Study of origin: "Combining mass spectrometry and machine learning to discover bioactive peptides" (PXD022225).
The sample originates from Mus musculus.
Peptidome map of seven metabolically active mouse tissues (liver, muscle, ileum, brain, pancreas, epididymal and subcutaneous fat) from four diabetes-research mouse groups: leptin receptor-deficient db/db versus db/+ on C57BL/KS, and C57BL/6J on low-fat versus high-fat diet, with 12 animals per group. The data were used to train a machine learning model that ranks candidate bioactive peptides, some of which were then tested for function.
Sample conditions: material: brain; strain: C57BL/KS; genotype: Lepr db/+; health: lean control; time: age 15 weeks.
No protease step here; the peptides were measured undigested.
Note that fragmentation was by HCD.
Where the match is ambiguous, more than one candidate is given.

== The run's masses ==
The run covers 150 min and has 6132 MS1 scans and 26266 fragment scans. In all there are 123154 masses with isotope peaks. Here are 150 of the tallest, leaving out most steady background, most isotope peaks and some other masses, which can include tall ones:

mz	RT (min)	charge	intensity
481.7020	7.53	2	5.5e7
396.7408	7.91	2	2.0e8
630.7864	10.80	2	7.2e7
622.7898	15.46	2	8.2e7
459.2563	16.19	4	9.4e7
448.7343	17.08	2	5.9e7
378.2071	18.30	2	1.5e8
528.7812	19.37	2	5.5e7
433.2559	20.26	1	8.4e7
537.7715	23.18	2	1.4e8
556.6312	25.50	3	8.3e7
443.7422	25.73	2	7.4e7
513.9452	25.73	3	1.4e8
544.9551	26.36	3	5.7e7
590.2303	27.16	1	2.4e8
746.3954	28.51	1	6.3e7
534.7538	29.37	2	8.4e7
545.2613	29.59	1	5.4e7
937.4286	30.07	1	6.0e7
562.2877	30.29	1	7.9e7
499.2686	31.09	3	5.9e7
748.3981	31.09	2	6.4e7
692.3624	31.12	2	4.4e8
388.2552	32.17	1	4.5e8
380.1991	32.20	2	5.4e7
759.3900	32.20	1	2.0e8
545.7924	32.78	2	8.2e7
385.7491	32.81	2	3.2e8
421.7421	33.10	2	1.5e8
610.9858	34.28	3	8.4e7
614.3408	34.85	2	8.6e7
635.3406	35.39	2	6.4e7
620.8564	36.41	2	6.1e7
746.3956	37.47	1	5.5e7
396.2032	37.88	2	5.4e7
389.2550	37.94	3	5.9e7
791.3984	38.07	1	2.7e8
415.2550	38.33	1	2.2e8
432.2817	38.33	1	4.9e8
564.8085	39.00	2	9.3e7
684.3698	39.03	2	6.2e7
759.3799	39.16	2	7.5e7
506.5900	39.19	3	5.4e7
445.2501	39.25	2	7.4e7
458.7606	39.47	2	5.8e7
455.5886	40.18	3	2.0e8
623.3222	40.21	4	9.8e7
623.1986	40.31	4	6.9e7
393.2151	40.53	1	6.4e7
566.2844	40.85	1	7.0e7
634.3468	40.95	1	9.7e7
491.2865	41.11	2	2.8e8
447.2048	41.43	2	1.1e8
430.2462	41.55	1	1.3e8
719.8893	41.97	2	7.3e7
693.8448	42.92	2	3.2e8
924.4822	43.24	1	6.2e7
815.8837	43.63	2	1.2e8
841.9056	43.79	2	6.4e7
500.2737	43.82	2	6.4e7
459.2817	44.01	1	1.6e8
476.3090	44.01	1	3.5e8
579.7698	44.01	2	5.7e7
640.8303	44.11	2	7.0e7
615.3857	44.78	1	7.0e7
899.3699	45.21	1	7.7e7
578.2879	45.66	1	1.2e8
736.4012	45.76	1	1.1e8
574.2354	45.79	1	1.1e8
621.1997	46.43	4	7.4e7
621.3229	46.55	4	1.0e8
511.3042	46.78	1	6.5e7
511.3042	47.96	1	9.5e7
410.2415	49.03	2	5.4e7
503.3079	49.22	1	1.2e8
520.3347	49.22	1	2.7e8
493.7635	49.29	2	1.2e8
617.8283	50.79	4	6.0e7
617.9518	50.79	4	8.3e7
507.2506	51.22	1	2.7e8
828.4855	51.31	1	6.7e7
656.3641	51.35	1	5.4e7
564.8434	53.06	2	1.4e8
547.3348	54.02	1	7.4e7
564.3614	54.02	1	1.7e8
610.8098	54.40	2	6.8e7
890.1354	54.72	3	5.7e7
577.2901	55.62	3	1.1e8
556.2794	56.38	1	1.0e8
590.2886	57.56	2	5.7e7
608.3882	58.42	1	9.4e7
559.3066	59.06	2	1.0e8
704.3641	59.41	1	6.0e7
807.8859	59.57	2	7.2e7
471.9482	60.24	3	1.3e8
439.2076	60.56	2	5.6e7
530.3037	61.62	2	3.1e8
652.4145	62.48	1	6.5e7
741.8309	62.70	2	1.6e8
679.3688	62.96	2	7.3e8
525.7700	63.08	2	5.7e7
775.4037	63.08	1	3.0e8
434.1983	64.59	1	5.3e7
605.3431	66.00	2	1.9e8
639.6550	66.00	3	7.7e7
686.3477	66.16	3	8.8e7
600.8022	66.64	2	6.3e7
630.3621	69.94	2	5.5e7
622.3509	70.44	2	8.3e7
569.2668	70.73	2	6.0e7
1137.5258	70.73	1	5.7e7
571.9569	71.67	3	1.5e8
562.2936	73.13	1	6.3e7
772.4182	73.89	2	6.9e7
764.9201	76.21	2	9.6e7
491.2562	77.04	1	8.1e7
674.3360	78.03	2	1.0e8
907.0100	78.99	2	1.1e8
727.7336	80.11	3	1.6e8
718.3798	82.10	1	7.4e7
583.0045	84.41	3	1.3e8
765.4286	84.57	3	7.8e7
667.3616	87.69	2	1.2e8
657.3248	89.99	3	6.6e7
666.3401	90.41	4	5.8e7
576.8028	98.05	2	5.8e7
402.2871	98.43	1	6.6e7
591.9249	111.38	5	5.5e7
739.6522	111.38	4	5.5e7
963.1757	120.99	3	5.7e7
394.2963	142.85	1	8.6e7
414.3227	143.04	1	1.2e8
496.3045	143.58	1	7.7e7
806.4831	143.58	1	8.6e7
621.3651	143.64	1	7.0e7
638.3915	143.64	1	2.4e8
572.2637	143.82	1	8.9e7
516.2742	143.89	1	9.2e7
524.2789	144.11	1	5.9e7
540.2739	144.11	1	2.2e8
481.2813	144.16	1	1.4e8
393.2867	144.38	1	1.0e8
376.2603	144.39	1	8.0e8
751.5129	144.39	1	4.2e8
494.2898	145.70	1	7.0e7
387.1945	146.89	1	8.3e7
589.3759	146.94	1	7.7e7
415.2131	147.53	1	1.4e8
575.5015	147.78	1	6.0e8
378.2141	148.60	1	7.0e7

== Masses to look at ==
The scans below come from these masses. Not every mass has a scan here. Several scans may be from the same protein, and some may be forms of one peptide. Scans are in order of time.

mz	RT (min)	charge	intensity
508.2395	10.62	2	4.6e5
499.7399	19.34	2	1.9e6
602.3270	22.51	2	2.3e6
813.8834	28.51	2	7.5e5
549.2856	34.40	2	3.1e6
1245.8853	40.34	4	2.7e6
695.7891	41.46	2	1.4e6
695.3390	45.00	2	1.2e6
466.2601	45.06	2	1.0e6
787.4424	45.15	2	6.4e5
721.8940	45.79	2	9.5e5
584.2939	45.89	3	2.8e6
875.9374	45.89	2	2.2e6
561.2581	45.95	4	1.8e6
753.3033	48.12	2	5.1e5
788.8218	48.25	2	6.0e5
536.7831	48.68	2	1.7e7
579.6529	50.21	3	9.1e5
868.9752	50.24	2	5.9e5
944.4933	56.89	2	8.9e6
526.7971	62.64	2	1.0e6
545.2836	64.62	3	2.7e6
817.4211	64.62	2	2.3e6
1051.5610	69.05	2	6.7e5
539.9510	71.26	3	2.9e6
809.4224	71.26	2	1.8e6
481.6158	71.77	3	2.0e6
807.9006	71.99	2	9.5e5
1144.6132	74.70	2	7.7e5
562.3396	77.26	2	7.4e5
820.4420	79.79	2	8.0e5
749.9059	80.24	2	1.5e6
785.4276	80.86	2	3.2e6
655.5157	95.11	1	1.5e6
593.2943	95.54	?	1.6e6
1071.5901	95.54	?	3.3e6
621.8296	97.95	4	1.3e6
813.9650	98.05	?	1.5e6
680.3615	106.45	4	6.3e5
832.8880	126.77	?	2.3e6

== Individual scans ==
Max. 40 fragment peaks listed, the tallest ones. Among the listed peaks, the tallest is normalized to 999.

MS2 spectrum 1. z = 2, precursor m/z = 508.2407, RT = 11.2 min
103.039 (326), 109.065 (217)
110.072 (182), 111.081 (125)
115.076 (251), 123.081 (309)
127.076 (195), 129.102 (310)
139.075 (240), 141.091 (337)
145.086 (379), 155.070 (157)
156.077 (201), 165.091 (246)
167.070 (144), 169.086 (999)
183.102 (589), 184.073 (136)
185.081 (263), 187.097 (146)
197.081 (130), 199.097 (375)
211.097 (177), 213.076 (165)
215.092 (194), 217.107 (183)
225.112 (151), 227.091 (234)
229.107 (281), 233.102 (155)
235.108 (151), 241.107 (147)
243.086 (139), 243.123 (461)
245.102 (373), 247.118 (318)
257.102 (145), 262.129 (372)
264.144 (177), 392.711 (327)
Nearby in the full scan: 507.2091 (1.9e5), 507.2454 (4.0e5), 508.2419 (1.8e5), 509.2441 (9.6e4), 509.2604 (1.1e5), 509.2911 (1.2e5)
Hits: none found

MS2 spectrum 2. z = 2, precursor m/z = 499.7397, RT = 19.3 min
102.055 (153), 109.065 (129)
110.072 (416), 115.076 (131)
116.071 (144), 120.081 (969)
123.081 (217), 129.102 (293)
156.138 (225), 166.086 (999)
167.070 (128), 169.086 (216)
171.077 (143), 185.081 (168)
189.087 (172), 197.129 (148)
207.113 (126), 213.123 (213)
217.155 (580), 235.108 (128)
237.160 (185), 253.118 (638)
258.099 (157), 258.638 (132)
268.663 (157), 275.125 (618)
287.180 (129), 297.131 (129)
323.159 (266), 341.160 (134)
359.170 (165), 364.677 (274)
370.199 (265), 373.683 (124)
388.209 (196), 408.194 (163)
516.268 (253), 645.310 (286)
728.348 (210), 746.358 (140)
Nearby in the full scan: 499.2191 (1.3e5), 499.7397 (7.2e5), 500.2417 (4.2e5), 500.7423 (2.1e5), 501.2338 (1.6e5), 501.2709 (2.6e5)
Hits:
#1 HHLQETSF, probable
Protein: Translationally-controlled tumor protein (Tpt1, P63028)
Interpreted peaks:
  102.055 imm(E)
  110.072 imm(H)
  120.081 imm(F)
  166.086 y1
  171.077 int. TS-H2O
  189.087 int. TS
  235.108 y2-H2O
  253.118 y2
  258.638 b4²⁺
  275.125 b2
  323.159 b5²⁺
  364.677 b6-H2O²⁺
  370.199 b3-H2O
  373.683 b6²⁺
  388.209 b3
  408.194 b7-H2O²⁺
  516.268 b4
  645.310 b5
  728.348 b6-H2O
  746.358 b6

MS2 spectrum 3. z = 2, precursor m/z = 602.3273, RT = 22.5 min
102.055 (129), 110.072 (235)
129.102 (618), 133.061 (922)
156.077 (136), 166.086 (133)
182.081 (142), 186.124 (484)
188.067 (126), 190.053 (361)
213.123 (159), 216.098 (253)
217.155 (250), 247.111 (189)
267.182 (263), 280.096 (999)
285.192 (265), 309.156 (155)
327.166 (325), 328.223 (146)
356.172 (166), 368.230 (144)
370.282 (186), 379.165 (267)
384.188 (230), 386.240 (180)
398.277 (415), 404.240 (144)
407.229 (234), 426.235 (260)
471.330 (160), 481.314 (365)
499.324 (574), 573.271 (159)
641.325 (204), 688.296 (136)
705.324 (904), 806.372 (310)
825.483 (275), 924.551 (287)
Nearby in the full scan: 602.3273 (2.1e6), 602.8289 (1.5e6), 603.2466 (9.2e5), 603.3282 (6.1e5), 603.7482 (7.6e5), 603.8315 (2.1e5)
Hits:
#1 GKVLTPTQVM[Oxidation]N, probable
Protein: Phosphatidylethanolamine-binding protein 1 (Pebp1, P70296)
Interpreted peaks:
  133.061 y1
  186.124 b2
  216.098 y2-CH4SO
  247.111 int. VM[Oxidation]
  267.182 b3-H2O
  280.096 y2
  285.192 b3
  309.156 int. PTQ-H2O
  327.166 int. PTQ
  370.282 a4
  379.165 y3
  398.277 b4
  404.240 b8-H2O²⁺
  426.235 int. PTQV
  471.330 a5
  481.314 b5-H2O
  499.324 b5
  573.271 int. PTQVM[Oxidation]
  641.325 y6-CH4SO
  688.296 y6-NH3
  705.324 y6
  806.372 y7
  825.483 b8
  924.551 b9

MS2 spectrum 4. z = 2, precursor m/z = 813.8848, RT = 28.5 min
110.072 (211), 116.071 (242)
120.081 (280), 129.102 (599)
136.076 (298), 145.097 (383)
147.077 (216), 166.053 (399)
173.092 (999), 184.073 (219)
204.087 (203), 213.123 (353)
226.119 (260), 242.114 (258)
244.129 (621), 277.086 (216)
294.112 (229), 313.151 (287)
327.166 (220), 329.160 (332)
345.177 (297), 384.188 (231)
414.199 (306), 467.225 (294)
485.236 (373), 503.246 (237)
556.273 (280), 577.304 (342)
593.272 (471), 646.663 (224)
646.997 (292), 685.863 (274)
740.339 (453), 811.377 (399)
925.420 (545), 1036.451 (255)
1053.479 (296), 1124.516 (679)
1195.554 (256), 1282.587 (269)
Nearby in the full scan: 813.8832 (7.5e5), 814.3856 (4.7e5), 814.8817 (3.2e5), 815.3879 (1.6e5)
Hits:
#1 TAATSAAQNAFKGNQM[Oxidation], secure
Protein: Secretory carrier-associated membrane protein 1 (Scamp1, Q8K021)
Interpreted peaks:
  120.081 imm(F)
  145.097 a2
  166.053 y1
  173.092 b2
  226.119 b3-H2O
  244.129 b3
  277.086 y2-NH3
  294.112 y2
  327.166 b4-H2O
  345.177 b4
  414.199 b5-H2O
  485.236 b6-H2O
  503.246 b6
  556.273 b7-H2O
  593.272 y5
  740.339 y6
  811.377 y7
  925.420 y8
  1036.451 y9-NH3
  1053.479 y9
  1124.516 y10
  1195.554 y11
  1282.587 y12

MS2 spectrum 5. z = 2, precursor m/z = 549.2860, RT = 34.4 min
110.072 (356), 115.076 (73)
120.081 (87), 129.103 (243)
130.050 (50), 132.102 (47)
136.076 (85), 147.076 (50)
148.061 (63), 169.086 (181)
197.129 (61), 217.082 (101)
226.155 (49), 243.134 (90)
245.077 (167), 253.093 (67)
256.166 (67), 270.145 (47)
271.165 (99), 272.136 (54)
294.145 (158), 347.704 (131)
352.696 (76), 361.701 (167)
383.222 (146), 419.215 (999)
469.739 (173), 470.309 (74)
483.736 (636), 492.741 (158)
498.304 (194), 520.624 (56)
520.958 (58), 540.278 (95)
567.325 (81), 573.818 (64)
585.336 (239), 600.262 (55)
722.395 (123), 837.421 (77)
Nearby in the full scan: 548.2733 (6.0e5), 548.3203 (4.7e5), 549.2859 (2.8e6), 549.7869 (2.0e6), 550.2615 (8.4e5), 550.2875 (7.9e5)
Hits:
#1 RDLISHDEL, secure
Protein: Translationally-controlled tumor protein (Tpt1, P63028)
Interpreted peaks:
  110.072 imm(H)
  132.102 y1
  217.082 int. DE-CO
  243.134 y2-H2O
  245.077 int. DE
  253.093 int. HD
  272.136 b2
  352.696 b6-H2O²⁺
  361.701 b6²⁺
  419.215 b7²⁺
  470.309 a4
  483.736 b8²⁺
  498.304 b4
  540.278 prec-H2O²⁺
  567.325 b5-H2O
  585.336 b5
  600.262 y5
  722.395 b6
  837.421 b7

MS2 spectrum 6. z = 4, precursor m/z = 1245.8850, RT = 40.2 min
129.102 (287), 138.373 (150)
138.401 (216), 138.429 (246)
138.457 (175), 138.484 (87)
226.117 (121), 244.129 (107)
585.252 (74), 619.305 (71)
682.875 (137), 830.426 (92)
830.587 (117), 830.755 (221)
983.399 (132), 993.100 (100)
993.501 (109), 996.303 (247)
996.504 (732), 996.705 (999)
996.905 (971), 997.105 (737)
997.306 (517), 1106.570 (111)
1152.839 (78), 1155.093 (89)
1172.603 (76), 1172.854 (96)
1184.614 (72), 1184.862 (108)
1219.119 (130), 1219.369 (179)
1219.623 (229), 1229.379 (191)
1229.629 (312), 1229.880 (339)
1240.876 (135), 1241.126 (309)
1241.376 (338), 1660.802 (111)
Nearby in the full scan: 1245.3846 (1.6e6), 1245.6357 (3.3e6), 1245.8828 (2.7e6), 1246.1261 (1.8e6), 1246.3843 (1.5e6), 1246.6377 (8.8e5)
Hits: unidentified

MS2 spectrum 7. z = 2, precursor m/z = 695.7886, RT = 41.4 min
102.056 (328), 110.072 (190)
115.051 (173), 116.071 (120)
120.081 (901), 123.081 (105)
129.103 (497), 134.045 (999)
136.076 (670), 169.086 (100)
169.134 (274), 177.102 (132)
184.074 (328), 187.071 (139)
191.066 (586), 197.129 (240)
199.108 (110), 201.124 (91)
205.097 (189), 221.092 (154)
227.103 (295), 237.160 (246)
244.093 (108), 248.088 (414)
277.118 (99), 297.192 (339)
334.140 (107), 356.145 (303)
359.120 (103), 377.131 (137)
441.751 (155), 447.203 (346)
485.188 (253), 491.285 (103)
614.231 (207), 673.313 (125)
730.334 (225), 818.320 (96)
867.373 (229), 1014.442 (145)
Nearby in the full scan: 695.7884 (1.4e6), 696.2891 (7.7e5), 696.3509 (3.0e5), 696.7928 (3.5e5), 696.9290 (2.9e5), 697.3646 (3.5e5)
Hits:
#1 PVPEEEEGFEGGD, secure
Protein: Drebrin (Dbn1, Q9QXS6)
Interpreted peaks:
  102.056 imm(E)
  120.081 imm(F)
  134.045 y1
  169.134 a2
  191.066 y2
  197.129 b2
  244.093 int. EGG
  248.088 y3
  334.140 int. EGF
  356.145 int. PEE
  359.120 y4-H2O
  377.131 y4
  485.188 int. PEEE
  614.231 int. PEEEE
  867.373 b8
  1014.442 b9

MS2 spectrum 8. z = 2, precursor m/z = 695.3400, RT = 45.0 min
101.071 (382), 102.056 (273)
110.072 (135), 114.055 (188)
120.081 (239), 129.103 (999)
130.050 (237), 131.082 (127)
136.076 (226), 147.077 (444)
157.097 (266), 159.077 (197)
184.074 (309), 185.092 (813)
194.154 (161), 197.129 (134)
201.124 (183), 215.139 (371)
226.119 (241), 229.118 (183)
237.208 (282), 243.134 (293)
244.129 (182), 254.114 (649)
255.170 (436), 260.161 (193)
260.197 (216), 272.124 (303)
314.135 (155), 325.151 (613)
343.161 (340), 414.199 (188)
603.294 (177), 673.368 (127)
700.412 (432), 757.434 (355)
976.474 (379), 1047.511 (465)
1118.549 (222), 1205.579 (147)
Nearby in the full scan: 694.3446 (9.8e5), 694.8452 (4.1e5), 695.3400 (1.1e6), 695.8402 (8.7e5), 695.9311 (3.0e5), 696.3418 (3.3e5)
Hits:
#1 [Acetyl]-AASAASSEHFEKL, secure
Protein: Vesicle transport through interaction with t-SNAREs homolog 1B (Vti1b, O88384)
Interpreted peaks:
  102.056 imm(E)
  110.072 imm(H)
  114.055 b1
  120.081 imm(F)
  131.082 int. AS-CO
  157.097 a2
  159.077 int. AS
  185.092 b2
  244.129 a3
  254.114 b3-H2O
  260.197 y2
  272.124 b3
  325.151 b4-H2O
  343.161 b4
  414.199 b5
  603.294 y11²⁺
  673.368 y5
  976.474 y8
  1047.511 y9
  1118.549 y10
  1205.579 y11

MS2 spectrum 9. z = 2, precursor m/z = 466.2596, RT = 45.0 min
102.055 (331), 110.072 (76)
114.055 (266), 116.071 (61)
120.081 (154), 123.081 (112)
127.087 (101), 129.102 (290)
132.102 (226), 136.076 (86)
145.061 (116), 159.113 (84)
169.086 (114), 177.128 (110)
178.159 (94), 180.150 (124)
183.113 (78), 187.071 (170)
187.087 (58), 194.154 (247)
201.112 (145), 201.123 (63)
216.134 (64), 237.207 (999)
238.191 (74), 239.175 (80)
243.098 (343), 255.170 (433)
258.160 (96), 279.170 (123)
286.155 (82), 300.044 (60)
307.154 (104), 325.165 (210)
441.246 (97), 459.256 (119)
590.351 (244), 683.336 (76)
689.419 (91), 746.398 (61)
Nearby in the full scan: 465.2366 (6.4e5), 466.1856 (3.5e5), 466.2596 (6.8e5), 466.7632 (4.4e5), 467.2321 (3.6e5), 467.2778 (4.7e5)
Hits:
#1 [Acetyl]-AEVGSKSVL, secure
Protein: Low molecular weight phosphotyrosine protein phosphatase (Acp1, Q9D358)
Interpreted peaks:
  102.055 imm(E)
  114.055 b1
  132.102 y1
  243.098 b2
  258.160 y5-H2O²⁺
  590.351 y6
  683.336 b7-H2O
  689.419 y7

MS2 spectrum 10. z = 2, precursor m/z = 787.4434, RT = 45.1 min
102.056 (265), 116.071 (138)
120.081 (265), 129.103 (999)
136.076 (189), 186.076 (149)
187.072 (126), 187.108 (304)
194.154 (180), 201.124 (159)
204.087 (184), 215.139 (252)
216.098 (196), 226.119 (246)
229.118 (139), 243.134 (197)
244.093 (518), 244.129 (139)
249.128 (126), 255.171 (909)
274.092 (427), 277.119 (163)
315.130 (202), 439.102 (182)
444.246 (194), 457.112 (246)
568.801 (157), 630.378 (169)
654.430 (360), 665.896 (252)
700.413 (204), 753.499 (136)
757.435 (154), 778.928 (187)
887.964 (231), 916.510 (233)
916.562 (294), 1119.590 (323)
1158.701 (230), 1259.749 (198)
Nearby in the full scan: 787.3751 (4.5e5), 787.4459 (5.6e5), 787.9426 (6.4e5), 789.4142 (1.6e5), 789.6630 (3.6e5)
Hits:
#1 NEATGGKYVPRAVLV, probable
Protein: Tubulin beta-4B chain (Tubb4b, P68372)
Interpreted peaks:
  102.056 imm(E)
  136.076 imm(Y)
  216.098 a2
  244.093 b2
  315.130 b3
  630.378 y12²⁺
  654.430 y6
  665.896 y13²⁺
  753.499 y7
  778.928 prec-NH3²⁺
  916.562 y8
  1158.701 y11
  1259.749 y12

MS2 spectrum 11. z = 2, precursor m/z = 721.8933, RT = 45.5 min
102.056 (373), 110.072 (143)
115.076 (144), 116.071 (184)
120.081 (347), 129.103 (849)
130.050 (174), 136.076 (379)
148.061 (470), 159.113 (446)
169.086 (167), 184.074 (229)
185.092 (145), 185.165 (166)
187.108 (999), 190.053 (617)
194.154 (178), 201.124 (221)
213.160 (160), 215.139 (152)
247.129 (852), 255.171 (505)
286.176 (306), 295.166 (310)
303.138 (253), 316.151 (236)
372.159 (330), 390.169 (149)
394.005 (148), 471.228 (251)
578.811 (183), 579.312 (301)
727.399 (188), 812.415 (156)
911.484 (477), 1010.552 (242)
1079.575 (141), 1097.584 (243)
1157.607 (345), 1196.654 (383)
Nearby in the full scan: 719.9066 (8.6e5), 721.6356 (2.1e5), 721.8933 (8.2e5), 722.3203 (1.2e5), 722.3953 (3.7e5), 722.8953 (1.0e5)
Hits:
#1 SVVPSPKVSDTVVE, probable
Protein: Tubulin beta-4B chain (Tubb4b, P68372) (or a close relative)
Interpreted peaks:
  102.056 imm(E)
  130.050 y1-H2O
  148.061 y1
  159.113 a2
  187.108 b2
  247.129 y2
  286.176 b3
  316.151 int. DTV
  579.312 y11²⁺
  1079.575 b11-H2O
  1097.584 b11
  1157.607 y11
  1196.654 b12

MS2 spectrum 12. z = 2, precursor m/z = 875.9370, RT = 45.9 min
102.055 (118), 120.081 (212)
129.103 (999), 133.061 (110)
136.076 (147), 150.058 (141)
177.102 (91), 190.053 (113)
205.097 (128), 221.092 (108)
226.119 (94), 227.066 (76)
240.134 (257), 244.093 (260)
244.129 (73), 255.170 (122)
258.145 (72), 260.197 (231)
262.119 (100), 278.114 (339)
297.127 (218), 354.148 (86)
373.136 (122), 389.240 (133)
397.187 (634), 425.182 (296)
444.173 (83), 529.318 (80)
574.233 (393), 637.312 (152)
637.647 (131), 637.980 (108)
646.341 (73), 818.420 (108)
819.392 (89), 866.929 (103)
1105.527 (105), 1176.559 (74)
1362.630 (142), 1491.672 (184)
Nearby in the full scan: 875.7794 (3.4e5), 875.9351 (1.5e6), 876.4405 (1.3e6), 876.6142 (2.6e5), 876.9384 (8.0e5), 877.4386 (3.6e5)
Hits:
#1 DQEAYTRIQAGEEKL, secure
Protein: Long-chain fatty acid transport protein 4 (Slc27a4, Q91VE0)
Interpreted peaks:
  102.055 imm(E)
  136.076 imm(Y)
  227.066 b2-NH3
  244.093 b2
  260.197 y2
  373.136 b3
  389.240 y3
  444.173 b4
  646.341 y6
  818.420 y14²⁺
  866.929 prec-H2O²⁺
  1105.527 b9
  1176.559 b10
  1362.630 b12
  1491.672 b13

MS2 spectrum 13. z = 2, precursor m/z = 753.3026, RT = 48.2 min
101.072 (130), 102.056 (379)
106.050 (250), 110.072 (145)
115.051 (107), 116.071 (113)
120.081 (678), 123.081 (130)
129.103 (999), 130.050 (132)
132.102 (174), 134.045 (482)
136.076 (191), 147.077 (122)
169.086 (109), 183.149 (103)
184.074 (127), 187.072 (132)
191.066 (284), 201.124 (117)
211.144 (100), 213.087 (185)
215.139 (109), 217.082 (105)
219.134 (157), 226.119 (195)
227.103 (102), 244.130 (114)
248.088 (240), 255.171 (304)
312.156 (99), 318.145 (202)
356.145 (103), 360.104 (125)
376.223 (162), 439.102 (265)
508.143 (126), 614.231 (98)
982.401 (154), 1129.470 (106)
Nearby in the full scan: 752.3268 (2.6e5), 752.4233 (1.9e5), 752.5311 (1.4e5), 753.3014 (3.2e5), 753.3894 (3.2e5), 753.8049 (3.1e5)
Against scan 7, the neutral mass is about 115.03 Da heavier. Recurring here: scan 7's y1, y2 and y3. Shifted by that mass: scan 7's b2 to 312.156 (b3 here), b8 to 982.401 (b9 here), b9 to 1129.470 (b10 here).
Hits:
#1 DPVPEEEEGFEGGD, secure
Protein: Drebrin (Dbn1, Q9QXS6)
Interpreted peaks:
  102.056 imm(E)
  120.081 imm(F)
  134.045 y1
  191.066 y2
  213.087 b2
  248.088 y3
  312.156 b3
  356.145 int. PEE
  614.231 int. PEEEE
  982.401 b9
  1129.470 b10

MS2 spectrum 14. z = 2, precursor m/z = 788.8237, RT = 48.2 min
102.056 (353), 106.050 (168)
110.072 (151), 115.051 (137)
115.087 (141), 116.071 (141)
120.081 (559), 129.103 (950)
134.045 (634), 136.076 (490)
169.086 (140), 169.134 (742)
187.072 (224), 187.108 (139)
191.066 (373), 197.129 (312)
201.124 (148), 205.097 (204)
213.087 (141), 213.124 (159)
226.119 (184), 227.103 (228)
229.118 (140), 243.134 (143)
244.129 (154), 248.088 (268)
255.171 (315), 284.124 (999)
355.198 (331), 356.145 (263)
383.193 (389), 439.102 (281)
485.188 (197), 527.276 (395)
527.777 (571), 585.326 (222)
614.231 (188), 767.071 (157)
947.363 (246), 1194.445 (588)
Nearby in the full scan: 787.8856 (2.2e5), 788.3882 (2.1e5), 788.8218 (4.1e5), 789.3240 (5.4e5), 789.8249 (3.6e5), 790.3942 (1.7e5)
Compared with scan 13, this peptide measures about 71.04 Da heavier. Recurring here: that scan's y1, y2 and y3. Shifted by that mass: that scan's b2 to 284.124 (b3 here), b3 to 383.193 (b4 here).
Hits:
#1 ADPVPEEEEGFEGGD, probable
Protein: Drebrin (Dbn1, Q9QXS6)
Interpreted peaks:
  102.056 imm(E)
  120.081 imm(F)
  134.045 y1
  187.072 b2
  191.066 y2
  248.088 y3
  284.124 b3
  355.198 a4
  356.145 int. PEE
  383.193 b4
  485.188 int. PEEE
  614.231 int. PEEEE
  1194.445 y11

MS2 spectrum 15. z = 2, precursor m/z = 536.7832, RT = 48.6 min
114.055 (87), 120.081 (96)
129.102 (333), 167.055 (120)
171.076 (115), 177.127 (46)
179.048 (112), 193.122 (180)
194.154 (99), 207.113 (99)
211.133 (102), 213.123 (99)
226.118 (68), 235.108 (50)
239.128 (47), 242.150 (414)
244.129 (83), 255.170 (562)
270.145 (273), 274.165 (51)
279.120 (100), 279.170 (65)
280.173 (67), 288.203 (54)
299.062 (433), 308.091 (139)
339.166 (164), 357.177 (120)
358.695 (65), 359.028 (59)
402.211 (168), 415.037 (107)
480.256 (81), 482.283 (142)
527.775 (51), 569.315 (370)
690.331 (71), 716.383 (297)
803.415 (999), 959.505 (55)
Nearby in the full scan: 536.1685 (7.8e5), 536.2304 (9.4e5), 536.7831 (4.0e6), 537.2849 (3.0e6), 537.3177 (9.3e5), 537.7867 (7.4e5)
Hits:
#1 [Acetyl]-AGVSFSGHRL, secure
Protein: Drebrin (Dbn1, Q9QXS6)
Interpreted peaks:
  114.055 b1
  120.081 imm(F)
  171.076 b2
  207.113 int. SF-CO
  226.118 int. GVS-H2O
  235.108 int. SF
  242.150 a3
  244.129 int. GVS
  270.145 b3
  288.203 y2
  339.166 b4-H2O
  357.177 b4
  358.695 y6²⁺
  402.211 y7²⁺
  480.256 y9²⁺
  482.283 y4
  527.775 prec-H2O²⁺
  569.315 y5
  716.383 y6
  803.415 y7
  959.505 y9

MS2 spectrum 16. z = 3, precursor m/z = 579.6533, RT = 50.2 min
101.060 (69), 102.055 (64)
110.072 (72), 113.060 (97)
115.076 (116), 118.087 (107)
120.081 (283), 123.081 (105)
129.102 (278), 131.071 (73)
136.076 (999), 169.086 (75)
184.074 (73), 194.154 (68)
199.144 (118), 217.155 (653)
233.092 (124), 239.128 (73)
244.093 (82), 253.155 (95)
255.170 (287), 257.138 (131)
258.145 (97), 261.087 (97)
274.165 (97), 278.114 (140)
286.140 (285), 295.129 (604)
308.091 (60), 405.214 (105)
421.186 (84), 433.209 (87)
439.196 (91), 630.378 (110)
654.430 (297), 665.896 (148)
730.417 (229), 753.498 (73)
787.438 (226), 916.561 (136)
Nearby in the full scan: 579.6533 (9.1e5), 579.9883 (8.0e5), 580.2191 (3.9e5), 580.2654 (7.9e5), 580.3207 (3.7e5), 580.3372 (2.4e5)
Against scan 10, this peptide measures about 163.07 Da heavier. Recurring here: that scan's y6, y7, y8, y12²⁺ and y13²⁺.
Hits:
#1 YNEATGGKYVPRAVLV, secure
Protein: Tubulin beta-4B chain (Tubb4b, P68372)
Interpreted peaks:
  102.055 imm(E)
  118.087 y1
  136.076 imm(Y)
  261.087 b2-NH3
  278.114 b2
  630.378 y12²⁺
  654.430 y6
  665.896 y13²⁺
  730.417 y14²⁺
  753.498 y7
  787.438 y15²⁺
  916.561 y8

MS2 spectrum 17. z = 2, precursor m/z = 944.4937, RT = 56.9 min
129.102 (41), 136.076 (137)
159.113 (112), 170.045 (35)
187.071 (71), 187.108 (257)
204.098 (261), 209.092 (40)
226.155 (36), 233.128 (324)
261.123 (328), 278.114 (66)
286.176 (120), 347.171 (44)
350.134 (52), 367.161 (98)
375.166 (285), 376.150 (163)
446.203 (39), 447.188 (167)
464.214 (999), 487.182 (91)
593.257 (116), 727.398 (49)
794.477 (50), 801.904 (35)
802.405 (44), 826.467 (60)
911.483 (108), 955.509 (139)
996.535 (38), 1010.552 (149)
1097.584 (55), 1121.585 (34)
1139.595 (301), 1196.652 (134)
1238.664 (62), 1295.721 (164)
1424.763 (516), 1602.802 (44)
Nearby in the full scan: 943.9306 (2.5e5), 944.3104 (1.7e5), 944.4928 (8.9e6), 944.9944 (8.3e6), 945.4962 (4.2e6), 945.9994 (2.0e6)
Against scan 11, the neutral mass is about 445.20 Da heavier. Shared peaks include scan 11's b2, b3, b11 and b12. Moved by the same mass, divided by the ion's charge: that scan's y1 to 593.257 (y5 here), y11 to 1602.802 (y15 here), y11²⁺ to 801.904 (y15²⁺ here).
Hits:
#1 SVVPSPKVSDTVVEPYNA, secure
Protein: Tubulin beta-4B chain (Tubb4b, P68372) (or a close relative)
Interpreted peaks:
  136.076 imm(Y)
  159.113 a2
  187.071 y2-NH3
  187.108 b2
  204.098 y2
  226.155 int. PK
  233.128 int. PY-CO
  261.123 int. PY
  278.114 int. YN
  286.176 b3
  350.134 y3-NH3
  367.161 y3
  375.166 int. PYN
  446.203 y4-H2O
  447.188 y4-NH3
  464.214 y4
  593.257 y5
  794.477 b8
  801.904 y15²⁺
  802.405 y15²⁺ iso1
  996.535 b10
  1097.584 b11
  1196.652 b12
  1295.721 b13
  1424.763 b14
  1602.802 y15

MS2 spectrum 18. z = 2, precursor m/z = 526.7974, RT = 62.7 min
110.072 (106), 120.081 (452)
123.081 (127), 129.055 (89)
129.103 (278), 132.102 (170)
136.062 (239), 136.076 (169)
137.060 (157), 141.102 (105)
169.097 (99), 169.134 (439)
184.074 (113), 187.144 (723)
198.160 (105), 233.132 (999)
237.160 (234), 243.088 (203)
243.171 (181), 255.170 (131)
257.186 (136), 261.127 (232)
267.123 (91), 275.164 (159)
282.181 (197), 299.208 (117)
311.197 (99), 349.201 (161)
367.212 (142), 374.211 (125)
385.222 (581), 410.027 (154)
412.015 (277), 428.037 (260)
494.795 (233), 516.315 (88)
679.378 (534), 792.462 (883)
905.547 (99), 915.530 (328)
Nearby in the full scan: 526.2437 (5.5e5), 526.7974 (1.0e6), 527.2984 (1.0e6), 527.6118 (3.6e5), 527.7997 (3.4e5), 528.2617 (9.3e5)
Hits:
#1 M[Oxidation]IIYRDLI, secure
Protein: Translationally-controlled tumor protein (Tpt1, P63028)
Interpreted peaks:
  132.102 y1
  136.076 imm(Y)
  233.132 a2
  261.127 b2
  374.211 b3
  385.222 int. RDL
  494.795 prec-CH4SO²⁺
  516.315 y4
  679.378 y5
  792.462 y6
  905.547 y7

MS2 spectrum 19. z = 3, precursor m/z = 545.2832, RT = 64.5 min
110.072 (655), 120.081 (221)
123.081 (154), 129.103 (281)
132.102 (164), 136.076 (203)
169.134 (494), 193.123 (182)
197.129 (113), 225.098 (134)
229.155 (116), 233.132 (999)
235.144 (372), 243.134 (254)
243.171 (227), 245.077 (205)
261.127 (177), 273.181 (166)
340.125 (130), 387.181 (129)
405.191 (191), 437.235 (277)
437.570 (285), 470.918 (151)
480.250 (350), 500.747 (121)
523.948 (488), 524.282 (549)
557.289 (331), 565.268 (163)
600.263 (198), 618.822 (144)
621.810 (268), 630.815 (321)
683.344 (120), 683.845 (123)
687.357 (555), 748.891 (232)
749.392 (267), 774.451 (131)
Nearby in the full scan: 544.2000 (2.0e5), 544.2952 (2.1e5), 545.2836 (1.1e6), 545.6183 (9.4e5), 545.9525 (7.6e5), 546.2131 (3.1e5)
Hits:
#1 M[Oxidation]IIYRDLISHDEL, probable
Protein: Translationally-controlled tumor protein (Tpt1, P63028)
Interpreted peaks:
  110.072 imm(H)
  132.102 y1
  136.076 imm(Y)
  197.129 b2-CH4SO
  233.132 a2
  243.134 y2-H2O
  261.127 b2
  340.125 int. SHD
  523.948 prec-CH4SO³⁺
  524.282 prec-CH4SO³⁺ iso1
  600.263 y5
  621.810 y10-H2O²⁺
  630.815 y10²⁺

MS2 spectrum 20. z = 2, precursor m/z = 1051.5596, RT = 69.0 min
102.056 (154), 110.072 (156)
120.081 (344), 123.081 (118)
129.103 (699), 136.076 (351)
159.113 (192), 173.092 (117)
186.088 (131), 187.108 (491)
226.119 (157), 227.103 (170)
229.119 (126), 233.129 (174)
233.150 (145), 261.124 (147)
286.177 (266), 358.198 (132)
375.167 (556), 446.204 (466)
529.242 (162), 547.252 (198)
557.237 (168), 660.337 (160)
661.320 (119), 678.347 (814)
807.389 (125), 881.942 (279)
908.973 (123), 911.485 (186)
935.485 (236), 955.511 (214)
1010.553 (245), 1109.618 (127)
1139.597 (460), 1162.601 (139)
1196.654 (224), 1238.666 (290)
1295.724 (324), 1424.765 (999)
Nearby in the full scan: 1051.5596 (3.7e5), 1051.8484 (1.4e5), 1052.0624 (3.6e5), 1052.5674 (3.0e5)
Relative to scan 17, the neutral mass is about 214.13 Da heavier. Shared peaks include scan 17's b2, b3, b12, b13 and b14. Moved by the same mass, divided by the ion's charge: scan 17's y4 to 678.347 (y6 here), y5 to 807.389 (y7 here), y15²⁺ to 908.973 (y17²⁺ here).
Hits:
#1 SVVPSPKVSDTVVEPYNATL, probable
Protein: Tubulin beta-4B chain (Tubb4b, P68372) (or a close relative)
Interpreted peaks:
  102.056 imm(E)
  136.076 imm(Y)
  159.113 a2
  173.092 int. AT
  186.088 int. NA
  187.108 b2
  227.103 int. EP
  229.119 int. VE
  233.129 int. PY-CO
  233.150 y2
  261.124 int. PY
  286.177 b3
  375.167 int. PYN
  446.204 int. PYNA
  547.252 int. PYNAT
  660.337 y6-H2O
  661.320 y6-NH3
  678.347 y6
  807.389 y7
  908.973 y17²⁺
  935.485 b18²⁺
  1196.654 b12
  1295.724 b13
  1424.765 b14

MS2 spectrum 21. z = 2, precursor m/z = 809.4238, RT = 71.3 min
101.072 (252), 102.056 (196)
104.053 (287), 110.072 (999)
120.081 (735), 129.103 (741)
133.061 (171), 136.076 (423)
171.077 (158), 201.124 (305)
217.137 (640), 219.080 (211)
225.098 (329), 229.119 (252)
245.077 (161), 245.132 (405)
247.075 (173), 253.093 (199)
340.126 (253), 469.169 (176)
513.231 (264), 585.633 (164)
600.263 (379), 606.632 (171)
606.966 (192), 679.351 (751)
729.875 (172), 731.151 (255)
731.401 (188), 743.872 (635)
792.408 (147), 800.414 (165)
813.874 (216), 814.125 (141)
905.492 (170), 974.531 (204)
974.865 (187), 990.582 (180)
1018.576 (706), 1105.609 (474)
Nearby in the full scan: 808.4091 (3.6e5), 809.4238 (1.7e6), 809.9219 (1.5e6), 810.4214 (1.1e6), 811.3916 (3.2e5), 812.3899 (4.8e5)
Relative to scan 5, the neutral mass is about 520.28 Da heavier. Recurring here: that scan's y5. Moved by the same mass, divided by the ion's charge: that scan's b2 to 792.408 (b6 here), b4 to 1018.576 (b8 here), b5 to 1105.609 (b9 here), b7²⁺ to 679.351 (b11²⁺ here), b8²⁺ to 743.872 (b12²⁺ here).
Hits:
#1 MIIYRDLISHDEL, secure
Protein: Translationally-controlled tumor protein (Tpt1, P63028)
Interpreted peaks:
  102.056 imm(E)
  104.053 imm(M)
  110.072 imm(H)
  136.076 imm(Y)
  201.124 int. IS
  217.137 a2
  225.098 int. SH
  229.119 int. DL
  245.077 int. DE
  245.132 b2
  253.093 int. HD
  340.126 int. SHD
  469.169 int. SHDE
  513.231 y4
  600.263 y5
  679.351 b11²⁺
  743.872 b12²⁺
  792.408 b6
  800.414 prec-H2O²⁺
  905.492 b7
  990.582 a8
  1018.576 b8
  1105.609 b9

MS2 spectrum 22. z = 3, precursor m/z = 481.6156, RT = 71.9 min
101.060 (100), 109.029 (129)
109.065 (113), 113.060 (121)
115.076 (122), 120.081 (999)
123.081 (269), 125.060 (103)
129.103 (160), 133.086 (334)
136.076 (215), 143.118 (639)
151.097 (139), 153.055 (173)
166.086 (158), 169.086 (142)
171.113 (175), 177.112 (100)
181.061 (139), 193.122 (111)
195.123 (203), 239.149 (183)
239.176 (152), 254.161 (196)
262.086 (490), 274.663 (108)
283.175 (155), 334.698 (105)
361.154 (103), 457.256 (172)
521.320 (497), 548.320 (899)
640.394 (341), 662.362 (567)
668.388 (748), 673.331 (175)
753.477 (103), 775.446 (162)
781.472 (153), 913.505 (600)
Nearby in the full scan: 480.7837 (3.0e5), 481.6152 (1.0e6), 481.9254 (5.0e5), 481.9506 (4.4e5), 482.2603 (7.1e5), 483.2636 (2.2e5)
Hits:
#1 RPPLGFLNPRLY, probable
Protein: Tripeptidyl-peptidase 1 (Tpp1, O89023)
Interpreted peaks:
  120.081 imm(F)
  136.076 imm(Y)
  143.118 int. LG-CO
  171.113 int. LG
  254.161 b2
  274.663 y4²⁺
  334.698 b6²⁺
  521.320 b5
  548.320 y4
  640.394 a6
  662.362 y5
  668.388 b6
  753.477 a7
  775.446 y6
  781.472 b7

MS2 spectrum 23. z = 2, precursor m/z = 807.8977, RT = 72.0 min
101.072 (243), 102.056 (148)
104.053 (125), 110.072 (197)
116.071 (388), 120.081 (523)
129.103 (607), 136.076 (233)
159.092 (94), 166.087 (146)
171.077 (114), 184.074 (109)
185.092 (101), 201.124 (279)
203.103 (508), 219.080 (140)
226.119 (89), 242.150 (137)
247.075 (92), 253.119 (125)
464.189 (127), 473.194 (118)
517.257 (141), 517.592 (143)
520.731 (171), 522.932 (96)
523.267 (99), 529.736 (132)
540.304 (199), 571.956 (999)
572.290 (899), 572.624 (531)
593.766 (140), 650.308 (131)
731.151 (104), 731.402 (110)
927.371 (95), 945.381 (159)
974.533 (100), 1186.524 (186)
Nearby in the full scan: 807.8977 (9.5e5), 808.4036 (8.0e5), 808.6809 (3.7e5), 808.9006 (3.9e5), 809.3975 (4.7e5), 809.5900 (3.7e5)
Hits:
#1 TPAEEESNSLQLLSP, probable
Protein: Metaxin (Mtx3, D3YTP3)
Interpreted peaks:
  101.072 imm(Q)
  102.056 imm(E)
  116.071 y1
  185.092 y2-H2O
  203.103 y2
  242.150 a3
  540.304 y5-NH3
  927.371 b9-H2O
  945.381 b9
  1186.524 b11

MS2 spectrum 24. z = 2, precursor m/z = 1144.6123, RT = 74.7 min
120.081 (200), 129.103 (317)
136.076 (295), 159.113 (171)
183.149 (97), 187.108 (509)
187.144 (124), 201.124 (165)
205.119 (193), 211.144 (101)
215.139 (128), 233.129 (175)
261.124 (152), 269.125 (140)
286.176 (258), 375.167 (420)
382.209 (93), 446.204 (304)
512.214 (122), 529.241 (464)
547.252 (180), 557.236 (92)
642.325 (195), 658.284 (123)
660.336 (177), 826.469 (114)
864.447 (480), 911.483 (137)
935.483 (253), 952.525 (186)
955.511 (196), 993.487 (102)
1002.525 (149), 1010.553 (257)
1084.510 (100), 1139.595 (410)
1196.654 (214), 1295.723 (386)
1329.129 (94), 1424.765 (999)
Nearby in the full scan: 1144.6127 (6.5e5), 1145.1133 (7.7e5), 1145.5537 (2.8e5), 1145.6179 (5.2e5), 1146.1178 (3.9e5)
Relative to scan 20, the neutral mass is about 186.11 Da heavier. Recurring here: scan 20's b2, b3, b12, b13, b14 and b18²⁺. Shifted by that mass: that scan's y6 to 864.447 (y8 here), y7 to 993.487 (y9 here).
Hits:
#1 SVVPSPKVSDTVVEPYNATLSV, probable
Protein: Tubulin beta-4B chain (Tubb4b, P68372) (or a close relative)
Interpreted peaks:
  136.076 imm(Y)
  159.113 a2
  187.108 b2
  187.144 int. TL-CO
  201.124 int. TV
  205.119 y2
  215.139 int. TL
  233.129 int. PY-CO
  261.124 int. PY
  286.176 b3
  375.167 int. PYN
  446.204 int. PYNA
  547.252 int. PYNAT
  660.336 int. PYNATL
  864.447 y8
  935.483 b18²⁺
  993.487 y9
  1196.654 b12
  1295.723 b13
  1424.765 b14

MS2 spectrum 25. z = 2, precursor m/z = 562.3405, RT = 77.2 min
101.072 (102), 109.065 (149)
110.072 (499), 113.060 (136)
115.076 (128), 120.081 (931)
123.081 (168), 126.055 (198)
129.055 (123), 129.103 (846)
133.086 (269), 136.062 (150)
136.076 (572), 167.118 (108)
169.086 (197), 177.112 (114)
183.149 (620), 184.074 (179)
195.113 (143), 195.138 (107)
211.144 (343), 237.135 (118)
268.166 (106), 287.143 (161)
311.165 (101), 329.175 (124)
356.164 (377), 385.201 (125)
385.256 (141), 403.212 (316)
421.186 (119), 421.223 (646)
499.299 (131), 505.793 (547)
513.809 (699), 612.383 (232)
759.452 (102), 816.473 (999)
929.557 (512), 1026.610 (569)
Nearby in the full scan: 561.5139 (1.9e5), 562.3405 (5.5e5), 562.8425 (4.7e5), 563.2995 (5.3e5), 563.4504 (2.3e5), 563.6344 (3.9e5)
Hits:
#1 PPLGFLNPRL, probable
Protein: Tripeptidyl-peptidase 1 (Tpp1, O89023)
Interpreted peaks:
  120.081 imm(F)
  167.118 a2
  195.113 b2
  268.166 int. PLG
  385.256 y3
  499.299 y4
  513.809 y9²⁺
  612.383 y5
  759.452 y6
  816.473 y7
  929.557 y8
  1026.610 y9

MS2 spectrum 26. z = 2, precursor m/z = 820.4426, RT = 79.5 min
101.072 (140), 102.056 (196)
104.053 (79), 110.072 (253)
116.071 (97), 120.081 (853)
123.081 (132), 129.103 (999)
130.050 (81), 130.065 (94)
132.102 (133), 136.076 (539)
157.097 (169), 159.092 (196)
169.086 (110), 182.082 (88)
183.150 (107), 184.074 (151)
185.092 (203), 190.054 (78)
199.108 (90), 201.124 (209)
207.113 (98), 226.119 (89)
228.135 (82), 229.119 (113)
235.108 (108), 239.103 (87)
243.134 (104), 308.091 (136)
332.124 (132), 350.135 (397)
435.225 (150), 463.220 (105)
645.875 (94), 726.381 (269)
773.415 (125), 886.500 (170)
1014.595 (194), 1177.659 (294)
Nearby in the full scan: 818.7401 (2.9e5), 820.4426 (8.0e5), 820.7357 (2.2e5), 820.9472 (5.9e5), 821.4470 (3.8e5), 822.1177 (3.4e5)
Hits:
#1 FSDIYKIREIADGL, secure
Protein: Translationally-controlled tumor protein (Tpt1, P63028)
Interpreted peaks:
  102.056 imm(E)
  120.081 imm(F)
  132.102 y1
  136.076 imm(Y)
  201.124 int. DI-CO
  207.113 a2
  229.119 int. DI
  235.108 b2
  243.134 int. EI
  332.124 b3-H2O
  350.135 b3
  435.225 a4
  463.220 b4
  645.875 y11²⁺
  726.381 b12²⁺
  773.415 y7
  886.500 y8
  1014.595 y9
  1177.659 y10

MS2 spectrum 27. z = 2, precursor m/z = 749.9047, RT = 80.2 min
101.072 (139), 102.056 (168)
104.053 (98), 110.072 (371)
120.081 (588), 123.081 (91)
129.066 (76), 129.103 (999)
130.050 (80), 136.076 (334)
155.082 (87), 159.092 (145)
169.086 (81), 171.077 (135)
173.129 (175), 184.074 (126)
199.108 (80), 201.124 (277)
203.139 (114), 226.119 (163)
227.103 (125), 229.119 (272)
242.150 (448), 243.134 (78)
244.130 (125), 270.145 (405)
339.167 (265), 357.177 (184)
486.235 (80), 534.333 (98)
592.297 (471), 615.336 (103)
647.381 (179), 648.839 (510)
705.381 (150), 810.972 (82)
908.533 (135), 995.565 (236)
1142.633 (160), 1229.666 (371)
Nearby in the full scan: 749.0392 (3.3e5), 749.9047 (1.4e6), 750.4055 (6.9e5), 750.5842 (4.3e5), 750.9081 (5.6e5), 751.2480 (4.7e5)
Relative to scan 15, this peptide measures about 426.24 Da heavier. Recurring here: that scan's b2, b3 and b4. Shifted by that mass, divided by the ion's charge: scan 15's y4 to 908.533 (y8 here), y5 to 995.565 (y9 here), y6 to 1142.633 (y10 here), y7 to 1229.666 (y11 here), y7²⁺ to 615.336 (y11²⁺ here).
Hits:
#1 [Acetyl]-AGVSFSGHRLELLA, secure
Protein: Drebrin (Dbn1, Q9QXS6)
Interpreted peaks:
  102.056 imm(E)
  110.072 imm(H)
  120.081 imm(F)
  171.077 b2
  203.139 y2
  226.119 int. GVS-H2O
  242.150 a3
  243.134 int. LE
  244.130 int. GVS
  270.145 b3
  339.167 b4-H2O
  357.177 b4
  486.235 b5-H2O
  592.297 b11²⁺
  615.336 y11²⁺
  648.839 b12²⁺
  705.381 b13²⁺
  908.533 y8
  995.565 y9
  1142.633 y10
  1229.666 y11

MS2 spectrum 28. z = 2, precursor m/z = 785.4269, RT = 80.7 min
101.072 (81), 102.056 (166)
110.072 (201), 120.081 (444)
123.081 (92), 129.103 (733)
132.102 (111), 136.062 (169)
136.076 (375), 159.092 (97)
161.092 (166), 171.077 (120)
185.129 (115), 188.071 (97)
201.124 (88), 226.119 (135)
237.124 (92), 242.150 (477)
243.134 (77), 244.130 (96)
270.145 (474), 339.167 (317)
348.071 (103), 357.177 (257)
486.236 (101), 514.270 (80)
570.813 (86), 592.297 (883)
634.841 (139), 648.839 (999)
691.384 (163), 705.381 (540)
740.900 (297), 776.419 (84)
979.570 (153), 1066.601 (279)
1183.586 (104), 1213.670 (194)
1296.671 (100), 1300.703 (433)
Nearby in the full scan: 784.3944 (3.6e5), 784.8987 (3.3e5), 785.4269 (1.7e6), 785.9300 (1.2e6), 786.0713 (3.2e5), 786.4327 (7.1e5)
Relative to scan 27, this peptide measures about 71.04 Da heavier. Recurring here: scan 27's b2, b3, b4, b11²⁺, b12²⁺ and b13²⁺. Shifted by that mass: that scan's y8 to 979.570 (y9 here), y9 to 1066.601 (y10 here), y10 to 1213.670 (y11 here), y11 to 1300.703 (y12 here).
Hits:
#1 [Acetyl]-AGVSFSGHRLELLAA, secure
Protein: Drebrin (Dbn1, Q9QXS6)
Interpreted peaks:
  102.056 imm(E)
  110.072 imm(H)
  120.081 imm(F)
  161.092 y2
  171.077 b2
  185.129 int. LA
  226.119 int. GVS-H2O
  242.150 a3
  243.134 int. LE
  244.130 int. GVS
  270.145 b3
  339.167 b4-H2O
  357.177 b4
  486.236 b5-H2O
  592.297 b11²⁺
  648.839 b12²⁺
  691.384 y13-H2O²⁺
  705.381 b13²⁺
  740.900 b14²⁺
  776.419 prec-H2O²⁺
  979.570 y9
  1066.601 y10
  1183.586 b11
  1213.670 y11
  1296.671 b12
  1300.703 y12

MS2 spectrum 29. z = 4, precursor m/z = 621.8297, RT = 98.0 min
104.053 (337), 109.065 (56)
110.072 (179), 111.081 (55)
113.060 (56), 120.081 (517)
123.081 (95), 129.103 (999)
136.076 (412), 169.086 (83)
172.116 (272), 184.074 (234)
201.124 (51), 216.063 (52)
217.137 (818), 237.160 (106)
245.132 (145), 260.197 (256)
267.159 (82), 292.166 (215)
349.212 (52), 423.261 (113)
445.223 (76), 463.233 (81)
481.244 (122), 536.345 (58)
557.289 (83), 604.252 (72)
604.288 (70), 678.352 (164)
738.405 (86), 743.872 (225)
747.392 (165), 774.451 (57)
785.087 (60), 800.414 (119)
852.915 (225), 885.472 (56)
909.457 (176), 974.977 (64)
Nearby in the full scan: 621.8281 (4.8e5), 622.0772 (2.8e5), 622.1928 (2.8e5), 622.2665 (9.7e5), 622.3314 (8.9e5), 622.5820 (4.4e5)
Hits:
#1 MIIYRDLISHDELFSDIYKI, probable
Protein: Translationally-controlled tumor protein (Tpt1, P63028)
Interpreted peaks:
  104.053 imm(M)
  110.072 imm(H)
  120.081 imm(F)
  136.076 imm(Y)
  201.124 int. IS
  217.137 a2
  245.132 b2
  260.197 y2
  292.166 int. YK
  423.261 y3
  536.345 y4
  738.405 y6
  743.872 b12²⁺
  747.392 y18³⁺
  785.087 y19³⁺
  800.414 b13²⁺
  885.472 y7
  974.977 b16²⁺

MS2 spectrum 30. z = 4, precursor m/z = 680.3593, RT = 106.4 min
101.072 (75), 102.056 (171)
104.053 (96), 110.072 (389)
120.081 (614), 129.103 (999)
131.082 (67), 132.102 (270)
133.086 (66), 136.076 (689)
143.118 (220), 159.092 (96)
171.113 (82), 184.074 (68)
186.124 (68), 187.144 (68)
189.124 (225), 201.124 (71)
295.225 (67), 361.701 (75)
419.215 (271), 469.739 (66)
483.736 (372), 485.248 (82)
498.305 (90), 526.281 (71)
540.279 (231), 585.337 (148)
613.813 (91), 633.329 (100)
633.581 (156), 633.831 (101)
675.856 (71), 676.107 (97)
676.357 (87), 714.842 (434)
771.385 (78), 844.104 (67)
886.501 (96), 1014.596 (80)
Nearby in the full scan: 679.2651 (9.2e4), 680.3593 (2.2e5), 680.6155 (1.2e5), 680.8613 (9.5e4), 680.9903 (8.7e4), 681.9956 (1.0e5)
Compared with scan 26, the neutral mass is about 1078.54 Da heavier. Shared peaks include that scan's y1, y8 and y9.
Hits:
#1 RDLISHDELFSDIYKIREIADGL, secure
Protein: Translationally-controlled tumor protein (Tpt1, P63028)
Interpreted peaks:
  102.056 imm(E)
  110.072 imm(H)
  120.081 imm(F)
  132.102 y1
  136.076 imm(Y)
  171.113 y2-H2O
  189.124 y2
  201.124 int. IS
  361.701 b6²⁺
  419.215 b7²⁺
  483.736 b8²⁺
  498.305 b4
  540.279 b9²⁺
  585.337 b5
  613.813 b10²⁺
  675.856 prec-H2O⁴⁺
  676.107 prec-NH3⁴⁺
  676.357 prec-NH3⁴⁺ iso1
  714.842 b12²⁺
  771.385 b13²⁺
  844.104 b21³⁺
  886.501 y8
  1014.596 y9

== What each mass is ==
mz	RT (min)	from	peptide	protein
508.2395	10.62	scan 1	unknown	-
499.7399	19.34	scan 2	HHLQETSF	Tpt1
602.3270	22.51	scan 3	GKVLTPTQVM[Oxidation]N	Pebp1
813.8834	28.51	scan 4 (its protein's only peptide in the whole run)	TAATSAAQNAFKGNQM[Oxidation]	Scamp1 (rests on one peptide)
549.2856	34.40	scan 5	RDLISHDEL	Tpt1
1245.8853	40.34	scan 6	unknown	-
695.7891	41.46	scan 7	PVPEEEEGFEGGD	Dbn1
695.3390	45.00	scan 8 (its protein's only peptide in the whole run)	[Acetyl]-AASAASSEHFEKL	Vti1b (rests on one peptide)
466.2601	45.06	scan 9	[Acetyl]-AEVGSKSVL	Acp1
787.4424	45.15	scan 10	NEATGGKYVPRAVLV	Tubb4b
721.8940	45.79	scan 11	SVVPSPKVSDTVVE	Tubb4b (or a close relative)
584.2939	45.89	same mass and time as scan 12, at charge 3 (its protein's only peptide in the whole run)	DQEAYTRIQAGEEKL	Slc27a4 (rests on one peptide)
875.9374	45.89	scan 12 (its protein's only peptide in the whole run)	DQEAYTRIQAGEEKL	Slc27a4 (rests on one peptide)
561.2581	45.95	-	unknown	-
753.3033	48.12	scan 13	DPVPEEEEGFEGGD	Dbn1
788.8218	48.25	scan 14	ADPVPEEEEGFEGGD	Dbn1
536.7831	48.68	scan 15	[Acetyl]-AGVSFSGHRL	Dbn1
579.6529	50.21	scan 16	YNEATGGKYVPRAVLV	Tubb4b
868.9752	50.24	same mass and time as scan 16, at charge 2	YNEATGGKYVPRAVLV	Tubb4b
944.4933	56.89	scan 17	SVVPSPKVSDTVVEPYNA	Tubb4b (or a close relative)
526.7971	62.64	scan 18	M[Oxidation]IIYRDLI	Tpt1
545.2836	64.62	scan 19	M[Oxidation]IIYRDLISHDEL	Tpt1
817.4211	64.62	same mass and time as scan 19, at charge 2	M[Oxidation]IIYRDLISHDEL	Tpt1
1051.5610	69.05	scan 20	SVVPSPKVSDTVVEPYNATL	Tubb4b (or a close relative)
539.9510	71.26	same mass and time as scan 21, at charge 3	MIIYRDLISHDEL	Tpt1
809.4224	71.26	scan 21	MIIYRDLISHDEL	Tpt1
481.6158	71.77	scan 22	RPPLGFLNPRLY	Tpp1
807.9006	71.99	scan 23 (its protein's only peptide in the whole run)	TPAEEESNSLQLLSP	Mtx3 (rests on one peptide)
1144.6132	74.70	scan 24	SVVPSPKVSDTVVEPYNATLSV	Tubb4b (or a close relative)
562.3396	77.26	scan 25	PPLGFLNPRL	Tpp1
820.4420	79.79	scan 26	FSDIYKIREIADGL	Tpt1
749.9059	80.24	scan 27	[Acetyl]-AGVSFSGHRLELLA	Dbn1
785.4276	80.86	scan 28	[Acetyl]-AGVSFSGHRLELLAA	Dbn1
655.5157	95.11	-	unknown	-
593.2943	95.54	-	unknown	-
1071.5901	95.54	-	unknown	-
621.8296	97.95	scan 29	MIIYRDLISHDELFSDIYKI	Tpt1
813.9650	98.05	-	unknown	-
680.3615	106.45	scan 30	RDLISHDELFSDIYKIREIADGL	Tpt1
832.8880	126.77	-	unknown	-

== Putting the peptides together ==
- Scans 2, 5, 18, 19, 21, 26, 29 and 30: 7 peptides of Translationally-controlled tumor protein (Tpt1, P63028). These scans cover residues 1-27 and 76-83 of its 172 residues.
- Scans 7, 13, 14, 15, 27 and 28: 6 peptides of Drebrin (Dbn1, Q9QXS6). These scans cover residues 2-16 and 692-706 of its 706 residues.
- Scans 10, 11, 16, 17, 20 and 24: 6 peptides of Tubulin beta-4B chain (Tubb4b, P68372). These scans cover residues 51-66 and 168-189 of its 445 residues. 4 of the peptides could also come from a close relative.
- Scans 22 and 25: 2 peptides of Tripeptidyl-peptidase 1 (Tpp1, O89023). These scans cover residues 496-507 of its 562 residues.